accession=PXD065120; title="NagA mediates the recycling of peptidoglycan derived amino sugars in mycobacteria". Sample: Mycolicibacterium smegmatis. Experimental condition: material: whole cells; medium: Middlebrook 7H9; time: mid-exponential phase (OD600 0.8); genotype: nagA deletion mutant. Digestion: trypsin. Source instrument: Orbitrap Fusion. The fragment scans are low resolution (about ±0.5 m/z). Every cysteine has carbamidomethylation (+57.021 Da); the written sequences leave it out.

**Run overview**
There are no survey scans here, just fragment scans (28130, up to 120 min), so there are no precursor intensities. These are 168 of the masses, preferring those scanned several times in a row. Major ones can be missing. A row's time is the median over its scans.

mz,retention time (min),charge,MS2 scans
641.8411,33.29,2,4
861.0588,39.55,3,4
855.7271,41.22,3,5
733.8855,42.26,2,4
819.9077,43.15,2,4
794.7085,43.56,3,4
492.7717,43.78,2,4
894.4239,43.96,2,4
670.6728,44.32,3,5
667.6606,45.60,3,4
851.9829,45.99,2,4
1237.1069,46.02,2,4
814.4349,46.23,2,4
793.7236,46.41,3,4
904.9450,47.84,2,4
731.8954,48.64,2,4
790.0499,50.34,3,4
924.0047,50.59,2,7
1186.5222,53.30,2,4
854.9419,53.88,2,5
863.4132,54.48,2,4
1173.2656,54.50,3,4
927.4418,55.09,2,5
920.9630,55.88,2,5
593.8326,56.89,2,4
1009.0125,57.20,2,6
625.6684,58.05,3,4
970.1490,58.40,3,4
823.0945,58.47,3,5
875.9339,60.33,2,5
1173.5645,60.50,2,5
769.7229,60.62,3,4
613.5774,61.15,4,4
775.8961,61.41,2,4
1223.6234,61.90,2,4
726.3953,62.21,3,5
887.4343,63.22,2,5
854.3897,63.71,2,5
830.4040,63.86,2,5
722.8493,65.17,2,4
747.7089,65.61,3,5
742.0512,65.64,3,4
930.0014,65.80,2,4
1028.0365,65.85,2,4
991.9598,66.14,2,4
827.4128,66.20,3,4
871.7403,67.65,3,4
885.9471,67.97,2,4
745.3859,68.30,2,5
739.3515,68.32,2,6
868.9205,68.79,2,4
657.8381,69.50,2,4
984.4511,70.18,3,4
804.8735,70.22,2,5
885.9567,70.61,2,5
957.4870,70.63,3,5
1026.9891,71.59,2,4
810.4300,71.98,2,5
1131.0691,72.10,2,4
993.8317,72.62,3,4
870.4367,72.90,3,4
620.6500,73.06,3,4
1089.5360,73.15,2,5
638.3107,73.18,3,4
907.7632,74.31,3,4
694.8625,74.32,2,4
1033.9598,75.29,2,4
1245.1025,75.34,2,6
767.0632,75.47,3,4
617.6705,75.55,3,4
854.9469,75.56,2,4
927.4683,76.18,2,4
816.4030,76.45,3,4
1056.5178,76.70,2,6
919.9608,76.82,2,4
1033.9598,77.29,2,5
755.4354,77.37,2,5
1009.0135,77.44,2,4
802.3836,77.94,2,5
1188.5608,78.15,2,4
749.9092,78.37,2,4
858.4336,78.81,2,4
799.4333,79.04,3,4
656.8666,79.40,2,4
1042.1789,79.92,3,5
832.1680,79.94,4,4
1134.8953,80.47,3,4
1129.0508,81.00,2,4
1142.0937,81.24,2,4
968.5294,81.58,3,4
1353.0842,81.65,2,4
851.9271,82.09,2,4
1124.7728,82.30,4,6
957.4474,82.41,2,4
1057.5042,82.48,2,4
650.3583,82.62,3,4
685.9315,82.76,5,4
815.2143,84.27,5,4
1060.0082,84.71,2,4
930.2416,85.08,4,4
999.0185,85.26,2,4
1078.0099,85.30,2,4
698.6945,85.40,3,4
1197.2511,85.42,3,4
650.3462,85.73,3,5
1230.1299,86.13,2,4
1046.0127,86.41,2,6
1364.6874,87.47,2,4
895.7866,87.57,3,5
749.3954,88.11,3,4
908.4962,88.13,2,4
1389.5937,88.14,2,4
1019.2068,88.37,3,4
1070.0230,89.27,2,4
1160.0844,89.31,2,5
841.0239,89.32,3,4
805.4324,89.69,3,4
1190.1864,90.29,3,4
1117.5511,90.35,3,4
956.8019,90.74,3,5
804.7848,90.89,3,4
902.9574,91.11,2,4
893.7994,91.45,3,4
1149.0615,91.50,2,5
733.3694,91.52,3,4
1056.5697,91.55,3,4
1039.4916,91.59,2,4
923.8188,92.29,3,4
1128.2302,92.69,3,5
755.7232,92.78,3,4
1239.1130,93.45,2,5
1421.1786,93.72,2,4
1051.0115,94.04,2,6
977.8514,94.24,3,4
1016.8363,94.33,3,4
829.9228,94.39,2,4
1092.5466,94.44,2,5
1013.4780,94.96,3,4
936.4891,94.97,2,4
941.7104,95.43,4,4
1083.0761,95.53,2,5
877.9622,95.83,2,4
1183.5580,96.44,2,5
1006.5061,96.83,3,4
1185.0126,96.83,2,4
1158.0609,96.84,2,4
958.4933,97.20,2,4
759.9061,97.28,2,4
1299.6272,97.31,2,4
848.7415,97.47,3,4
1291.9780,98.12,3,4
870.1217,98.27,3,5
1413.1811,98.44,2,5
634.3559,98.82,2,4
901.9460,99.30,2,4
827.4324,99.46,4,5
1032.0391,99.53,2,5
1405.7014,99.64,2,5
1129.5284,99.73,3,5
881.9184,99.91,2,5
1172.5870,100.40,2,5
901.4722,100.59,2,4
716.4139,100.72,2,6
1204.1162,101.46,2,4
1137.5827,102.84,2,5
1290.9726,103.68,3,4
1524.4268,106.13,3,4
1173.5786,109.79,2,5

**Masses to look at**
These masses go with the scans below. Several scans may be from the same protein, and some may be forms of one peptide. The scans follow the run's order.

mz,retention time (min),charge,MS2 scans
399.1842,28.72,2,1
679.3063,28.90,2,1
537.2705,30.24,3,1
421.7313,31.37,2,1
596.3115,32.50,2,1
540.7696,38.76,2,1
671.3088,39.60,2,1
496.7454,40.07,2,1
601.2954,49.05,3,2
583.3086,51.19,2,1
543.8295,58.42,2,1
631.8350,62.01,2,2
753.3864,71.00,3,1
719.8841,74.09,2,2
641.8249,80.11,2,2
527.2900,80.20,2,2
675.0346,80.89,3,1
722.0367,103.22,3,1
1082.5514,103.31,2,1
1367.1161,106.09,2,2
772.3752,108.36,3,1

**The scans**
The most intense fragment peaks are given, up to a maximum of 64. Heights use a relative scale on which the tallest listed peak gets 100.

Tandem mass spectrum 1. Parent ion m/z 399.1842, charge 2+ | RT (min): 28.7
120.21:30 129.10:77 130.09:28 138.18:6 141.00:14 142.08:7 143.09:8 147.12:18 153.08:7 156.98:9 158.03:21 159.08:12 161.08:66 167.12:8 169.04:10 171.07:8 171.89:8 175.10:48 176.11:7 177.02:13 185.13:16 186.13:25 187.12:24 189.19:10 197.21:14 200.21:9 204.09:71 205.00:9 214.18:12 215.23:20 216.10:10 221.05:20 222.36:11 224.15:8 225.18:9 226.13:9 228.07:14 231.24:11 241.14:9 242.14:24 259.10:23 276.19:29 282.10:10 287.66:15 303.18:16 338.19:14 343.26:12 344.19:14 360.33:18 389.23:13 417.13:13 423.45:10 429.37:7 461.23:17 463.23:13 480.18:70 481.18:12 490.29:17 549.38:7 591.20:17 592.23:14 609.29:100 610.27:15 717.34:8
Peptide: GMEGFTR
Conf.: 98%
Source protein: Acyl-[acyl-carrier-protein] dehydrogenase MbtN (MSMEI_5062, I7GDP0)
Fragment matches: Imm-F (120.21), a2 (161.08), b2-18 (171.07), y1 (175.10), b2 (189.19), y2-17 (259.10), y2 (276.19), y4 (480.18), y4 isotope (481.18), y5 (609.29), y5 isotope (610.27)

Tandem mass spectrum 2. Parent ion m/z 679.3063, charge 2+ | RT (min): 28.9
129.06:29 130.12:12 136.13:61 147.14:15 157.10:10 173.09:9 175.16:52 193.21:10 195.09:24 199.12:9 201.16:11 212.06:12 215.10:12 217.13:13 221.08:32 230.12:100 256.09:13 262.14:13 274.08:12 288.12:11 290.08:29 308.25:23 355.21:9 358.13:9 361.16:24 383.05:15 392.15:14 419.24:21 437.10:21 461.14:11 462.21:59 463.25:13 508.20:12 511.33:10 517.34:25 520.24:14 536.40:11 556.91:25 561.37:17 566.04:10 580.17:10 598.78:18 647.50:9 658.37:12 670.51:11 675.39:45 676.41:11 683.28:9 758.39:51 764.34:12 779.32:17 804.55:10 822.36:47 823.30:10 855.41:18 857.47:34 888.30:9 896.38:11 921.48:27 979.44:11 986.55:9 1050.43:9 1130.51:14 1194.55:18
Peptide: YGSEVM[Oxidation]NVTADR
Conf.: 99%
Source protein: Modulator of DNA gyrase (MSMEG_4464, A0R0P9)
Fragment matches: y1-18 (157.10), y1 (175.16), b2 (221.08), b3-18 or y2 (290.08), b3 (308.25), y3 (361.16), b4-18 (419.24), b4 (437.10), y4 (462.21), y4 isotope (463.25), a5 (508.20), y5 (561.37), parent-18^2+ (670.51), y6 (675.39), y6 isotope (676.41), b6 (683.28), b7-18 (779.32), y7 (822.36), y7 isotope (823.30), b8 (896.38), y8 (921.48), b9-18 (979.44), y9 or b10-18 (1050.43), y11 (1194.55)

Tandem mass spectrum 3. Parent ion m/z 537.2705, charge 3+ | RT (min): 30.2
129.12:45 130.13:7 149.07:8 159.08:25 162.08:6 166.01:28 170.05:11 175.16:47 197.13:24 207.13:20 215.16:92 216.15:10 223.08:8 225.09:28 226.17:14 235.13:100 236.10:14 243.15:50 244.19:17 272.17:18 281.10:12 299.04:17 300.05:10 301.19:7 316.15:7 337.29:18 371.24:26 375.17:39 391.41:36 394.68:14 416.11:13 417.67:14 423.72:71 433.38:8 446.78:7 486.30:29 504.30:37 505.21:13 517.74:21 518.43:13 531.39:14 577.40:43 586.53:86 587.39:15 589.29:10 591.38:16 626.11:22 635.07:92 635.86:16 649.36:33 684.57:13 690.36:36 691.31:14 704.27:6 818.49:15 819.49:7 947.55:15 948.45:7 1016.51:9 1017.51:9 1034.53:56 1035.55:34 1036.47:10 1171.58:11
Peptide: ELVPHSEKWEAER
Conf.: 99%
Source protein: Acyl-[acyl-carrier-protein] dehydrogenase MbtN (MSMEI_5062, I7GDP0)
Fragment matches: Imm-W (159.08), y1 (175.16), a2 (215.16), b2 (243.15), y3 (375.17), y9^3+ (391.41), y10^3+ (423.72), y4-18 (486.30), y4 (504.30), y4 isotope (505.21), y8^2+ (517.74), parent-18^3+ (531.39), y9^2+ (586.53), y10^2+ (635.07), y11^2+ (684.57), y5 (690.36), y5 isotope (691.31), y6 (818.49), y6 isotope (819.49), y7 (947.55), y7 isotope (948.45), y8-18 (1016.51), y8-17 (1017.51), y8 (1034.53), y8 isotope (1035.55), y9 (1171.58)

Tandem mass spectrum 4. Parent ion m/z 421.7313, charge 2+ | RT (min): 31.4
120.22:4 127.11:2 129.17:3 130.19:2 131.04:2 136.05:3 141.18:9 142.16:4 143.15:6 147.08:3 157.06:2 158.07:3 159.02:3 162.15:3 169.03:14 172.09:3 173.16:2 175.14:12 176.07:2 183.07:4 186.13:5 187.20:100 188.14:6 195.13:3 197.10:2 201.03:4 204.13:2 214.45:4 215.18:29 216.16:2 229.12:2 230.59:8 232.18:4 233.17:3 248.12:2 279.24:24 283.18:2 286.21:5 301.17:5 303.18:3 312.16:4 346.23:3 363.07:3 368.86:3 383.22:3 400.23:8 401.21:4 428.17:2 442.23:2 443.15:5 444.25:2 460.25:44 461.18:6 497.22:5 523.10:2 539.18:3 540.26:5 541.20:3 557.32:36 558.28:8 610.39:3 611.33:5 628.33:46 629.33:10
Peptide: TLAPPMGR
Conf.: 99%
Source protein: Modulator of DNA gyrase (MSMEG_4464, A0R0P9)
Fragment matches: y1-17 (158.07), y1 (175.14), a2 (187.20), b2-18 (197.10), b2 (215.18), y2 (232.18), y5^2+ (279.24), b3 (286.21), b4 (383.22), y4 (460.25), y4 isotope (461.18), y5-17 (540.26), y5 (557.32), y5 isotope (558.28), y6 (628.33), y6 isotope (629.33)

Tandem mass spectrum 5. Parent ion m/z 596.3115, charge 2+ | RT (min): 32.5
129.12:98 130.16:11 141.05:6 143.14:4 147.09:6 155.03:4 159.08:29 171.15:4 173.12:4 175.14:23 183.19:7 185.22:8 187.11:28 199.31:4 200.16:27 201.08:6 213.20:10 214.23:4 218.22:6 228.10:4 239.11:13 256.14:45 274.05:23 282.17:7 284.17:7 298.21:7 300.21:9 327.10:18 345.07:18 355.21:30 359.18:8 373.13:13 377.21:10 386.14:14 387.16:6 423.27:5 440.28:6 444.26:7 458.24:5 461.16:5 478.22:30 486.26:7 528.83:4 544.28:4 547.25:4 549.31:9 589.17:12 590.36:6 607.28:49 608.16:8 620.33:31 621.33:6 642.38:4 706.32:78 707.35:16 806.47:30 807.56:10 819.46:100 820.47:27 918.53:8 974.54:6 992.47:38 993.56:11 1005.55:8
Peptide: AKWWATETAK
Conf.: 99%
Source protein: Acyl-[acyl-carrier-protein] dehydrogenase MbtN (MSMEI_5062, I7GDP0)
Fragment matches: y1-18 (129.12), y1 (147.09), Imm-W (159.08), b2-17 (183.19), b2 (200.16), y2 (218.22), b3 (386.14), a4 (544.28), y5 (549.31), y6 (620.33), y6 isotope (621.33), y7 (806.47), y7 isotope (807.56), y8 (992.47), y8 isotope (993.56)

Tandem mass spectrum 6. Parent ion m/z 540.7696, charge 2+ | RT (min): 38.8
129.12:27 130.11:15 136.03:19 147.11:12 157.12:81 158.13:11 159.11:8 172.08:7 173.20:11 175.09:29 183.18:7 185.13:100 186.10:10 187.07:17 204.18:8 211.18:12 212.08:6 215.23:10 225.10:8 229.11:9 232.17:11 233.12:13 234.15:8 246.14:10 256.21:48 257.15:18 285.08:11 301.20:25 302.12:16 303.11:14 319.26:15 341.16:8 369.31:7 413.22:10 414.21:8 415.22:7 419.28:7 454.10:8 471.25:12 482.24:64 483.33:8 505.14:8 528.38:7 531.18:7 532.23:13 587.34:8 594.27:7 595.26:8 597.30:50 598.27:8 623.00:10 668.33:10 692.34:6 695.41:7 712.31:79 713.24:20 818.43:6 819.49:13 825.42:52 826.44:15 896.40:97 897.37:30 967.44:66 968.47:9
Peptide: IAALDDYSGR
Conf.: 99%
Source protein: Modulator of DNA gyrase (MSMEG_4464, A0R0P9)
Fragment matches: Imm-Y (136.03), a2 (157.12), y1 (175.09), b2 (185.13), y2 (232.17), b3 (256.21), y3-18 (301.20), y3 (319.26), a4 (341.16), b4 (369.31), y7^2+ (413.22), y4 (482.24), y4 isotope (483.33), y5 (597.30), y5 isotope (598.27), y6-17 (695.41), y6 (712.31), y6 isotope (713.24), y7 (825.42), y7 isotope (826.44), y8 (896.40), y8 isotope (897.37), y9 (967.44), y9 isotope (968.47)

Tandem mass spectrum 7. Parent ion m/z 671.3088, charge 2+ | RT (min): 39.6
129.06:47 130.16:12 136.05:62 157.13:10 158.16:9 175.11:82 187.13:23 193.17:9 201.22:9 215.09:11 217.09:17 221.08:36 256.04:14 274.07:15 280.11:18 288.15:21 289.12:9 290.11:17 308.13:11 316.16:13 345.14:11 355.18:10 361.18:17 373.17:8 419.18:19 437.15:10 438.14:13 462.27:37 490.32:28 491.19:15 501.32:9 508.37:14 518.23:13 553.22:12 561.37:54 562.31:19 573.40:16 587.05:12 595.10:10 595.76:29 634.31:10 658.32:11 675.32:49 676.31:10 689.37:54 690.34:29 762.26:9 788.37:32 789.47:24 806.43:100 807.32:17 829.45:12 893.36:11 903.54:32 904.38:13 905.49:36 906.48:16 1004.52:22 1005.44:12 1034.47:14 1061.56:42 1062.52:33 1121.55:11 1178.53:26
Relative to scan 2, the neutral mass is about 15.99 Da lighter. Shared peaks include that scan's b2, b3, b4, y1, y3, y4, y5 and y6. Moved by the same mass: scan 2's y7 to 806.43, y8 to 905.49, y11 to 1178.53.
Peptide: YGSEVMNVTADR
Conf.: 99%
Source protein: Modulator of DNA gyrase (MSMEG_4464, A0R0P9)
Fragment matches: y1-18 (157.13), y1 (175.11), a2 (193.17), b2 (221.08), a3 (280.11), b3-18 or y2 (290.11), b3 (308.13), y3 (361.18), b4-18 (419.18), b4 (437.15), y4 (462.27), b5-18 (518.23), y5 (561.37), y5 isotope (562.31), y6-17 (658.32), y6 (675.32), y6 isotope (676.31), y7 (806.43), y7 isotope (807.32), y8 (905.49), y8 isotope (906.48), y9 or b10-18 (1034.47), y10 (1121.55), y11 (1178.53)

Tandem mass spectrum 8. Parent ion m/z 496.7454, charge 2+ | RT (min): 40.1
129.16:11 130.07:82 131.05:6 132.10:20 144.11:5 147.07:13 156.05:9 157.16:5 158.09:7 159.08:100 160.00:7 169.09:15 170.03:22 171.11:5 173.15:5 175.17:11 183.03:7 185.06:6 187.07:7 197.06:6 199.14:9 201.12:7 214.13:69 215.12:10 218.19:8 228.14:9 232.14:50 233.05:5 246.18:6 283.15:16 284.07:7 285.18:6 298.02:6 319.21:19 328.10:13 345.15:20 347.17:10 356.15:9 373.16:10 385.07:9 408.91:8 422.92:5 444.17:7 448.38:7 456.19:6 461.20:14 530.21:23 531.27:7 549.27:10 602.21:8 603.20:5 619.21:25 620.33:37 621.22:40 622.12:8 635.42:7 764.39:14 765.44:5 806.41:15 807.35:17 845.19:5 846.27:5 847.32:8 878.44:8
Compared with scan 5, the neutral mass is about 199.13 Da lighter. Shared peaks include that scan's y1, y2, y5, y6 and y7.
Peptide: WWATETAK
Conf.: 99%
Source protein: Acyl-[acyl-carrier-protein] dehydrogenase MbtN (MSMEI_5062, I7GDP0)
Fragment matches: y1-18 (129.16), y1-17 (130.07), y1 (147.07), y2-17 (201.12), y2 (218.19), y3 (319.21), a2 (345.15), b2-17 (356.15), b2 (373.16), b3 (444.17), y4 (448.38), y5 (549.27), y6 (620.33), y7 (806.41), b7 (846.27)

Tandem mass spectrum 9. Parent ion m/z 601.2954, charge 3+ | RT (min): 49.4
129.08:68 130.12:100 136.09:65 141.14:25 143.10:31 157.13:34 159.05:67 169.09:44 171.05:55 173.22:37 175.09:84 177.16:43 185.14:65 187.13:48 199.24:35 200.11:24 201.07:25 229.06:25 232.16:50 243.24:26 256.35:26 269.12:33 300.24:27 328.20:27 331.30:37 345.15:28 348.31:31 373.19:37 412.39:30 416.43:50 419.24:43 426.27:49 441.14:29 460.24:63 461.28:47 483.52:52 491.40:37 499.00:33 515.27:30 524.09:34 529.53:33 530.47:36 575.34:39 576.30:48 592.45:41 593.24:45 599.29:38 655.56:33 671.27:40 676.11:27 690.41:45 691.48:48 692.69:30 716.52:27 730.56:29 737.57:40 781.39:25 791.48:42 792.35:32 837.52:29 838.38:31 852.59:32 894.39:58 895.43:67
Peptide: TVEHGLATVGFDDEGVR
Conf.: 99%
Source protein: Modulator of DNA gyrase (MSMEG_4464, A0R0P9)
Fragment matches: a2 (173.22), y1 (175.09), b2 (201.07), y3 (331.30), y4 (460.24), b10^2+ (483.52), b5 (524.09), y5 (575.34), y6 (690.41), y7 (837.52), y8 (894.39)

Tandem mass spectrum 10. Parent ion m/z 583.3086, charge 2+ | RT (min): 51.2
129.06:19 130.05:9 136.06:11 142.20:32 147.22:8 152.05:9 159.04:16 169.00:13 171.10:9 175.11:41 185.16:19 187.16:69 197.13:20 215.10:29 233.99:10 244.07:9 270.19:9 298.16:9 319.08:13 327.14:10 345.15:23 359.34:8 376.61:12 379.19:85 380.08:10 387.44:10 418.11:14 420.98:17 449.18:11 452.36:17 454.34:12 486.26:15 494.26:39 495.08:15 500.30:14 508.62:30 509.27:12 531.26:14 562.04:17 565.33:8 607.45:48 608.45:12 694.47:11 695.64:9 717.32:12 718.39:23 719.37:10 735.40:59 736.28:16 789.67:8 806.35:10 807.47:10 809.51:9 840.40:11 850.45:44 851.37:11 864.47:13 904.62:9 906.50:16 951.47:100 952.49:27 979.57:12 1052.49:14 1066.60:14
Peptide: VSDGLYIVGDK
Conf.: 99%
Source protein: Modulator of DNA gyrase (MSMEG_4464, A0R0P9)
Fragment matches: y1-18 (129.06), Imm-Y (136.06), y1 (147.22), a2 (159.04), b2-18 (169.00), b2 (187.16), y2-18 (244.07), y3 (319.08), b4 (359.34), y4 (418.11), b5-18 (454.34), y5 (531.26), y6 (694.47), y7-18 (789.67), y8 (864.47), b9 (904.62), y9 (979.57), y10 (1066.60)

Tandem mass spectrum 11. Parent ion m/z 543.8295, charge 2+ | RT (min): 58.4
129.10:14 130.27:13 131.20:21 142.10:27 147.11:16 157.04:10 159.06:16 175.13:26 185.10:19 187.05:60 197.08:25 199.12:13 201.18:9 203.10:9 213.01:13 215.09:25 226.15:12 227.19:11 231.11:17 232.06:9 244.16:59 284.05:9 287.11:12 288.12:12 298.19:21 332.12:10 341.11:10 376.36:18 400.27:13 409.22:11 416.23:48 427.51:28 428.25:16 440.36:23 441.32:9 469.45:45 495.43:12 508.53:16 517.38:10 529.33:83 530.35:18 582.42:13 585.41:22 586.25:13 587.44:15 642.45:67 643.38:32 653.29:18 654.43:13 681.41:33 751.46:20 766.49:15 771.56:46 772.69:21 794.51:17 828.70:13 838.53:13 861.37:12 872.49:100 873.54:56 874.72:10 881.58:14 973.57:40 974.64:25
Peptide: ITTEIIQLR
Conf.: 99%
Source protein: Modulator of DNA gyrase (MSMEG_4464, A0R0P9)
Fragment matches: y1 (175.13), a2 (187.05), b2-18 (197.08), b2 (215.09), b3-18 (298.19), y3 (416.23), y4 (529.33), y4 isotope (530.35), y5 (642.45), y5 isotope (643.38), b6-18 (653.29), y6 (771.56), y6 isotope (772.69), y7 (872.49), y7 isotope (873.54), y8 (973.57), y8 isotope (974.64)

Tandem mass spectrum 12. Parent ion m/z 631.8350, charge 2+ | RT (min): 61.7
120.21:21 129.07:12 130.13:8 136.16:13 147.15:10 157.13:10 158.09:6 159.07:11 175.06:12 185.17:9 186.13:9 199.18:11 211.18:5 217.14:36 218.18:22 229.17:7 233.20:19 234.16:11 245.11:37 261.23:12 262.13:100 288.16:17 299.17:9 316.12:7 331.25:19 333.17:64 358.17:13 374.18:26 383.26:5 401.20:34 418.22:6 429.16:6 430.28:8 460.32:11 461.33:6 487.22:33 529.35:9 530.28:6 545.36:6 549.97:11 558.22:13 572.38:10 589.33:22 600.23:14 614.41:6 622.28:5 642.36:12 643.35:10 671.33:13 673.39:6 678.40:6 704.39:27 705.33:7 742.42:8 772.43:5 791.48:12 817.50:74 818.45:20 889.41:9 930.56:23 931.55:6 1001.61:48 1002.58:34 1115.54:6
Peptide: FNAIIDEEIAK
Conf.: 99%
Source protein: Acyl-[acyl-carrier-protein] dehydrogenase MbtN (MSMEI_5062, I7GDP0)
Fragment matches: y1-18 (129.07), y1 (147.15), y2 (218.18), b2-17 (245.11), b2 (262.13), b3-17 (316.12), y3 (331.25), b3 (333.17), a4 (418.22), b4-17 (429.16), y4 (460.32), y5 (589.33), y6 (704.39), y6 isotope (705.33), y7 (817.50), y7 isotope (818.45), y8 (930.56), y8 isotope (931.55), y9 (1001.61), y9 isotope (1002.58), y10 (1115.54)

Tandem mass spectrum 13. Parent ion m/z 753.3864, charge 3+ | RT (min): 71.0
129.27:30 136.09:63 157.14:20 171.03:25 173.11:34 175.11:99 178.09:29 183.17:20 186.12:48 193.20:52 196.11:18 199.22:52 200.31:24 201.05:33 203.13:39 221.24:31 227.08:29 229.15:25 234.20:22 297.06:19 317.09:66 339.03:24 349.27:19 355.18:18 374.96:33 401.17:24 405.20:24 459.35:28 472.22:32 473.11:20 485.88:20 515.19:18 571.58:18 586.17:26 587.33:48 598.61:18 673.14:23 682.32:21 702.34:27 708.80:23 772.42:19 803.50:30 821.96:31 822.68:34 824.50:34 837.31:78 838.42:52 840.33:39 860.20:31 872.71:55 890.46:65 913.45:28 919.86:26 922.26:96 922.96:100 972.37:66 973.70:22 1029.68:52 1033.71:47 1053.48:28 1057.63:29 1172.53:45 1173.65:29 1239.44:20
Peptide: MANVSLRPAAEDLSTDDLIAR
Conf.: 99%
Source protein: Modulator of DNA gyrase (MSMEG_4464, A0R0P9)
Fragment matches: y1-18 (157.14), y1 (175.11), b2 (203.13), y2-17 (229.15), b3 (317.09), y4 (472.22), y16^3+ (586.17), y5 (587.33), y6 (702.34), b7 (772.42), y7 (803.50), y15^2+ (821.96), y8 (890.46), y17-17^2+ or y17-18^2+ (913.45), y17^2+ (922.26)

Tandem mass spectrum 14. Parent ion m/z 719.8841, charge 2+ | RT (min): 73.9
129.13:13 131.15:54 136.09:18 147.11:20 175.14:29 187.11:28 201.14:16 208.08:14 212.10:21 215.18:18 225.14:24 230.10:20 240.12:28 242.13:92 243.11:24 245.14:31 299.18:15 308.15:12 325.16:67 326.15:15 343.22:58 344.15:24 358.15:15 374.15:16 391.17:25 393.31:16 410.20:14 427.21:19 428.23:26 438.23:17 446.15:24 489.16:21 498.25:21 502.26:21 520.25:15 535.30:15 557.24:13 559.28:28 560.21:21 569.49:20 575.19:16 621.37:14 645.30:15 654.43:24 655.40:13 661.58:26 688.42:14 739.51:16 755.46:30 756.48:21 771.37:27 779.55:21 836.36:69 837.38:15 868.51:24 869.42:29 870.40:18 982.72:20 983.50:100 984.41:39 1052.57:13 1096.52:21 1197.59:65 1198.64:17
Peptide: IQTIFGGTTEIMK
Conf.: 99%
Source protein: Acyl-[acyl-carrier-protein] dehydrogenase MbtN (MSMEI_5062, I7GDP0)
Fragment matches: y1-18 (129.13), y1 (147.11), b2-17 (225.14), b2 (242.13), b3-18 (325.16), b3 (343.22), y3-17 (374.15), y3 (391.17), a4 (428.23), b4-18 (438.23), y4-18 (502.26), y4 (520.25), y5 (621.37), y8 (836.36), y8 isotope (837.38), y9 (983.50), y9 isotope (984.41), y10 (1096.52), y11 (1197.59), y11 isotope (1198.64)

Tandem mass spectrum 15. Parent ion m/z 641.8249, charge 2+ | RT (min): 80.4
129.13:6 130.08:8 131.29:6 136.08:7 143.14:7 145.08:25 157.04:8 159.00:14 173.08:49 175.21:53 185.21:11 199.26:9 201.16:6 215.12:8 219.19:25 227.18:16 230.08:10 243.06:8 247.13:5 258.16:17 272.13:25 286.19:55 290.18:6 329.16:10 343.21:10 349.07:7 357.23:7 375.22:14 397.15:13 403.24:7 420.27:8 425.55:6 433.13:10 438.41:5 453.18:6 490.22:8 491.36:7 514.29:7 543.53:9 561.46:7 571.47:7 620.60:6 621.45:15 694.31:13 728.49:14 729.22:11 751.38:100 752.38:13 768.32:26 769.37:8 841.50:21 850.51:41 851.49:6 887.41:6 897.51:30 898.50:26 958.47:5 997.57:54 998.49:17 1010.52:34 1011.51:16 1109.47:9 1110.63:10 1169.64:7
Peptide: DGIFVGYQLDR
Conf.: 99%
Source protein: Modulator of DNA gyrase (MSMEG_4464, A0R0P9)
Fragment matches: Imm-Y (136.08), a2 (145.08), b2 (173.08), y1 (175.21), a3 (258.16), y2-18 (272.13), b3 (286.19), y2 (290.18), y3 (403.24), b4 (433.13), b6-18 (571.47), y5 (694.31), y6 (751.38), y7 (850.51), y7 isotope (851.49), y8 (997.57), y8 isotope (998.49), y9 (1110.63)

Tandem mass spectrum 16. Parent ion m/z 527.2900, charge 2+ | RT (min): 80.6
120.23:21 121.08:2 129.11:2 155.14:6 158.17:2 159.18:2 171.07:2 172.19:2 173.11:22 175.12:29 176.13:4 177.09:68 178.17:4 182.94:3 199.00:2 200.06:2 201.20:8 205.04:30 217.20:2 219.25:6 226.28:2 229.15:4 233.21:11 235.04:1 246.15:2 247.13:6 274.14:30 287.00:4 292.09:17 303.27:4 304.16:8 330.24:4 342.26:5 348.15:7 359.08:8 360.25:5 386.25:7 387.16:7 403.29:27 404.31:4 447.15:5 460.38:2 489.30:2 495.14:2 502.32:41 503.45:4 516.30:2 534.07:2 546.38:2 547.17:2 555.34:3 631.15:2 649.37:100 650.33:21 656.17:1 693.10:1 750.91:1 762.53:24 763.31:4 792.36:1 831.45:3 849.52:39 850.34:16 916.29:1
Peptide: GFSLFVVER
Conf.: 99%
Source protein: Acyl-[acyl-carrier-protein] dehydrogenase MbtN (MSMEI_5062, I7GDP0)
Fragment matches: Imm-F (120.23), y1-17 (158.17), y1 (175.12), a2 (177.09), b2 (205.04), b3-18 (274.14), b3 (292.09), y2 (304.16), y3-17 (386.25), b4-18 (387.16), y3 (403.29), y3 isotope (404.31), y4 (502.32), y4 isotope (503.45), y5 (649.37), y5 isotope (650.33), y6 (762.53), y7-18 (831.45), y7 (849.52), y7 isotope (850.34)

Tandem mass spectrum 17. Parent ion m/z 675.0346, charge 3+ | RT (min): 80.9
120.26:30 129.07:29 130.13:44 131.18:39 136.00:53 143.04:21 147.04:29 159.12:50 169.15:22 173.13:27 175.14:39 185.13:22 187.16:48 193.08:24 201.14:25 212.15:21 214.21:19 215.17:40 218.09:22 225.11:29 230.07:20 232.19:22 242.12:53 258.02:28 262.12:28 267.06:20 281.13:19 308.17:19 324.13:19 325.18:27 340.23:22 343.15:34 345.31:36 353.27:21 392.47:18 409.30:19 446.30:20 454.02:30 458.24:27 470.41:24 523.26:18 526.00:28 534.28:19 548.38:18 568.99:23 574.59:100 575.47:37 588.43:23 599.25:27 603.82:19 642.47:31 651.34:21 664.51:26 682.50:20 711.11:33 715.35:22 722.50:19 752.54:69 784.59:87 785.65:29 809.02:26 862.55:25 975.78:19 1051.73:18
Against scan 14, this peptide measures about 584.33 Da heavier. Recurring here: that scan's b2 and b3. Shifted by that mass: that scan's y3 to 975.78 (y8 here).
Peptide: IQTIFGGTTEIM[Oxidation]KEIIGR
Conf.: 99%
Source protein: Acyl-[acyl-carrier-protein] dehydrogenase MbtN (MSMEI_5062, I7GDP0)
Fragment matches: Imm-F (120.26), y3^2+ (173.13), y1 (175.14), a2 or y2-18 (214.21), b2-17 (225.11), y2 (232.19), b2 (242.12), b3-18 (325.18), b3 (343.15), y3 (345.31), y4 (458.24), y10^2+ (603.82), y12^2+ (682.50), y13^2+ (711.11), y6 (715.35), y14^2+ (784.59), y7 (862.55), y8 (975.78)

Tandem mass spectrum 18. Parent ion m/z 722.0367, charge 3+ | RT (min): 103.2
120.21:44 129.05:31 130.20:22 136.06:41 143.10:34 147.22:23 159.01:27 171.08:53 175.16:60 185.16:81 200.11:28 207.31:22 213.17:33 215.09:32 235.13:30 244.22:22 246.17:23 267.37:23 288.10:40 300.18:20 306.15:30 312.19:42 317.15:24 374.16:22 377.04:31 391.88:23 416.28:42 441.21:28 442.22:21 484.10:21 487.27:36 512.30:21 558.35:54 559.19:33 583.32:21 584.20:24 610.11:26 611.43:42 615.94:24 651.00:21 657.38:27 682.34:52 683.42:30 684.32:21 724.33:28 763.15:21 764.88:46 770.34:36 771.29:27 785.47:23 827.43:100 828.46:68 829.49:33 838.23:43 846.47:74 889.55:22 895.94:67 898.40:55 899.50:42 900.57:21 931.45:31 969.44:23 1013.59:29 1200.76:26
Peptide: VLPTLEAVAVDSAAGSFETMR
Conf.: 90%
Source protein: Modulator of DNA gyrase (MSMEG_4464, A0R0P9)
Fragment matches: Imm-F (120.21), y1 (175.16), a2 (185.16), b2 (213.17), y2-18 (288.10), y2 (306.15), b7 (724.33), y6 (770.34), y7 (827.43), y7 isotope (828.46), y8 (898.40), y9 (969.44)

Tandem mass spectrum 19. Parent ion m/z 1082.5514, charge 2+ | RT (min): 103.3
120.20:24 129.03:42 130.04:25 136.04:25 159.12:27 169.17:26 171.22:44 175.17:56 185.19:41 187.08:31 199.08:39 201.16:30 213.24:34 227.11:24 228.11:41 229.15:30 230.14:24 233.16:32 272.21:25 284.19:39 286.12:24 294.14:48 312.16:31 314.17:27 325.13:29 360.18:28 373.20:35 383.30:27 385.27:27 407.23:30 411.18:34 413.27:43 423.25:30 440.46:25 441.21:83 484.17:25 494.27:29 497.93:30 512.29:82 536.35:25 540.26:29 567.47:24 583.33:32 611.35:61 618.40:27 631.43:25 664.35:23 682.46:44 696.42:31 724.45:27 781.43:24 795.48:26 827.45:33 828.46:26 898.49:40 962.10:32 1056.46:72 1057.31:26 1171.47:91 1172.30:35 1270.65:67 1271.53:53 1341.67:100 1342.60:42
The same neutral mass as scan 18, at another charge and at about the same time. The peaks in common include that scan's b2, b7, y1, y7 and y8.
Peptide: VLPTLEAVAVDSAAGSFETMR
Conf.: 99%
Source protein: Modulator of DNA gyrase (MSMEG_4464, A0R0P9)
Fragment matches: Imm-F (120.20), y1 (175.17), a2 (185.19), b2 (213.24), a4 (383.30), y3 (407.23), b4 (411.18), y4 (536.35), b7 (724.45), a8 (795.48), y7 (827.45), y8 (898.49), y10 (1056.46), y10 isotope (1057.31), y11 (1171.47), y11 isotope (1172.30), y12 (1270.65), y12 isotope (1271.53), y13 (1341.67), y13 isotope (1342.60)

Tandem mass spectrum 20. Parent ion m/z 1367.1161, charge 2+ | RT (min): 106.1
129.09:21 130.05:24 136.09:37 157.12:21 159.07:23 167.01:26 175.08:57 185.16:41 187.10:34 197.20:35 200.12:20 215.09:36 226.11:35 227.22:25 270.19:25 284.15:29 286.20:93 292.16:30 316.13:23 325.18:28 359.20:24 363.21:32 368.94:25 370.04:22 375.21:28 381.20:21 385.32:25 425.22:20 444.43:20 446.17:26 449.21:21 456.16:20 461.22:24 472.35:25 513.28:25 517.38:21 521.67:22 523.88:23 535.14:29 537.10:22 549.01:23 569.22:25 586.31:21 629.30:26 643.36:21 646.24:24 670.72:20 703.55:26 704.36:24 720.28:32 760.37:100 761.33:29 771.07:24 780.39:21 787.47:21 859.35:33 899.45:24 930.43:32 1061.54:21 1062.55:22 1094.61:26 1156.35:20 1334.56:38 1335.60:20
Peptide: DVAYQATTTDFWGSMEAVGGPSTWR
Conf.: 99%
Source protein: Modulator of DNA gyrase (MSMEG_4464, A0R0P9)
Fragment matches: Imm-Y (136.09), y1-18 (157.12), Imm-W (159.07), y1 (175.08), a2 (187.10), b2 (215.09), b3 (286.20), b4 (449.21), y5-17 (629.30), y5 (646.24), y7 (760.37), y7 isotope (761.33), y8 (859.35), y9 (930.43), y13 (1334.56), y13 isotope (1335.60)

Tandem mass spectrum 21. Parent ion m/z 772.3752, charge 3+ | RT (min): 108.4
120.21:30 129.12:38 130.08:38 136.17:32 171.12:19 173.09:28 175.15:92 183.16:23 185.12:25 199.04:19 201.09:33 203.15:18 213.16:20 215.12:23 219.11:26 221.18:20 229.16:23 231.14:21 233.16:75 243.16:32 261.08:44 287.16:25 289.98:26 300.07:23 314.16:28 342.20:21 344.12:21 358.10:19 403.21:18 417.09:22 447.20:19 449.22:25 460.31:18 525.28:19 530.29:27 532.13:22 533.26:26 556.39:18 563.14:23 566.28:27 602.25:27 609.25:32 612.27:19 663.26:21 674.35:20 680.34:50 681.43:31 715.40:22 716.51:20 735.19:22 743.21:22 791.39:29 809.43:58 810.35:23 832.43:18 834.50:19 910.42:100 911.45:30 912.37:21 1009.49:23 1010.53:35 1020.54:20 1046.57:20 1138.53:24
Peptide: FLLAEMETELEVTENYIDR
Conf.: 99%
Source protein: Acyl-[acyl-carrier-protein] dehydrogenase MbtN (MSMEI_5062, I7GDP0)
Fragment matches: Imm-F (120.21), Imm-Y (136.17), y1 (175.15), a2 (233.16), b2-18 (243.16), b2 (261.08), y3 (403.21), b5-18 (556.39), y4 (566.28), y5-17 (663.26), y5 (680.34), y6-18 (791.39), y6 (809.43), y6 isotope (810.35), b7 (834.50), y7 (910.42), y7 isotope (911.45), y8 (1009.49), y9 (1138.53)

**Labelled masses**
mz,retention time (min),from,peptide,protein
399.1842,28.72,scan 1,GMEGFTR,Acyl-[acyl-carrier-protein] dehydrogenase MbtN (I7GDP0)
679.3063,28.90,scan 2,YGSEVM[Oxidation]NVTADR,Modulator of DNA gyrase (A0R0P9)
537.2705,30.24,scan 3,ELVPHSEKWEAER,Acyl-[acyl-carrier-protein] dehydrogenase MbtN (I7GDP0)
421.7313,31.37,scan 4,TLAPPMGR,Modulator of DNA gyrase (A0R0P9)
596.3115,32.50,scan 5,AKWWATETAK,Acyl-[acyl-carrier-protein] dehydrogenase MbtN (I7GDP0)
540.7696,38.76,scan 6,IAALDDYSGR,Modulator of DNA gyrase (A0R0P9)
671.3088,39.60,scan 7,YGSEVMNVTADR,Modulator of DNA gyrase (A0R0P9)
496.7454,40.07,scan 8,WWATETAK,Acyl-[acyl-carrier-protein] dehydrogenase MbtN (I7GDP0)
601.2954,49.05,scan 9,TVEHGLATVGFDDEGVR,Modulator of DNA gyrase (A0R0P9)
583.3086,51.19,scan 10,VSDGLYIVGDK,Modulator of DNA gyrase (A0R0P9)
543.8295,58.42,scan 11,ITTEIIQLR,Modulator of DNA gyrase (A0R0P9)
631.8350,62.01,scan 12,FNAIIDEEIAK,Acyl-[acyl-carrier-protein] dehydrogenase MbtN (I7GDP0)
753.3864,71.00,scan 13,MANVSLRPAAEDLSTDDLIAR,Modulator of DNA gyrase (A0R0P9)
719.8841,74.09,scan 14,IQTIFGGTTEIMK,Acyl-[acyl-carrier-protein] dehydrogenase MbtN (I7GDP0)
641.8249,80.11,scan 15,DGIFVGYQLDR,Modulator of DNA gyrase (A0R0P9)
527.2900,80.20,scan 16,GFSLFVVER,Acyl-[acyl-carrier-protein] dehydrogenase MbtN (I7GDP0)
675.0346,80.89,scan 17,IQTIFGGTTEIM[Oxidation]KEIIGR,Acyl-[acyl-carrier-protein] dehydrogenase MbtN (I7GDP0)
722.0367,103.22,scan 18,VLPTLEAVAVDSAAGSFETMR,Modulator of DNA gyrase (A0R0P9)
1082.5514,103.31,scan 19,VLPTLEAVAVDSAAGSFETMR,Modulator of DNA gyrase (A0R0P9)
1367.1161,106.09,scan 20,DVAYQATTTDFWGSMEAVGGPSTWR,Modulator of DNA gyrase (A0R0P9)
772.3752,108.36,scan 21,FLLAEMETELEVTENYIDR,Acyl-[acyl-carrier-protein] dehydrogenase MbtN (I7GDP0)

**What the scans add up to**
- Scans 1, 3, 5, 8, 12, 14, 16, 17 and 21: 9 peptides of Acyl-[acyl-carrier-protein] dehydrogenase MbtN (MSMEI_5062, I7GDP0). These scans cover residues 24-36, 70-80, 181-196, 284-302, 320-329 and 359-376 of its 380 residues.
- Scans 2, 4, 6, 7, 9, 10, 11, 13, 15, 18, 19 and 20: 10 peptides of Modulator of DNA gyrase (MSMEG_4464, A0R0P9). These scans cover residues 42-50, 140-149, 187-215, 302-330, 339-349, 377-408 and 440-464 of its 505 residues.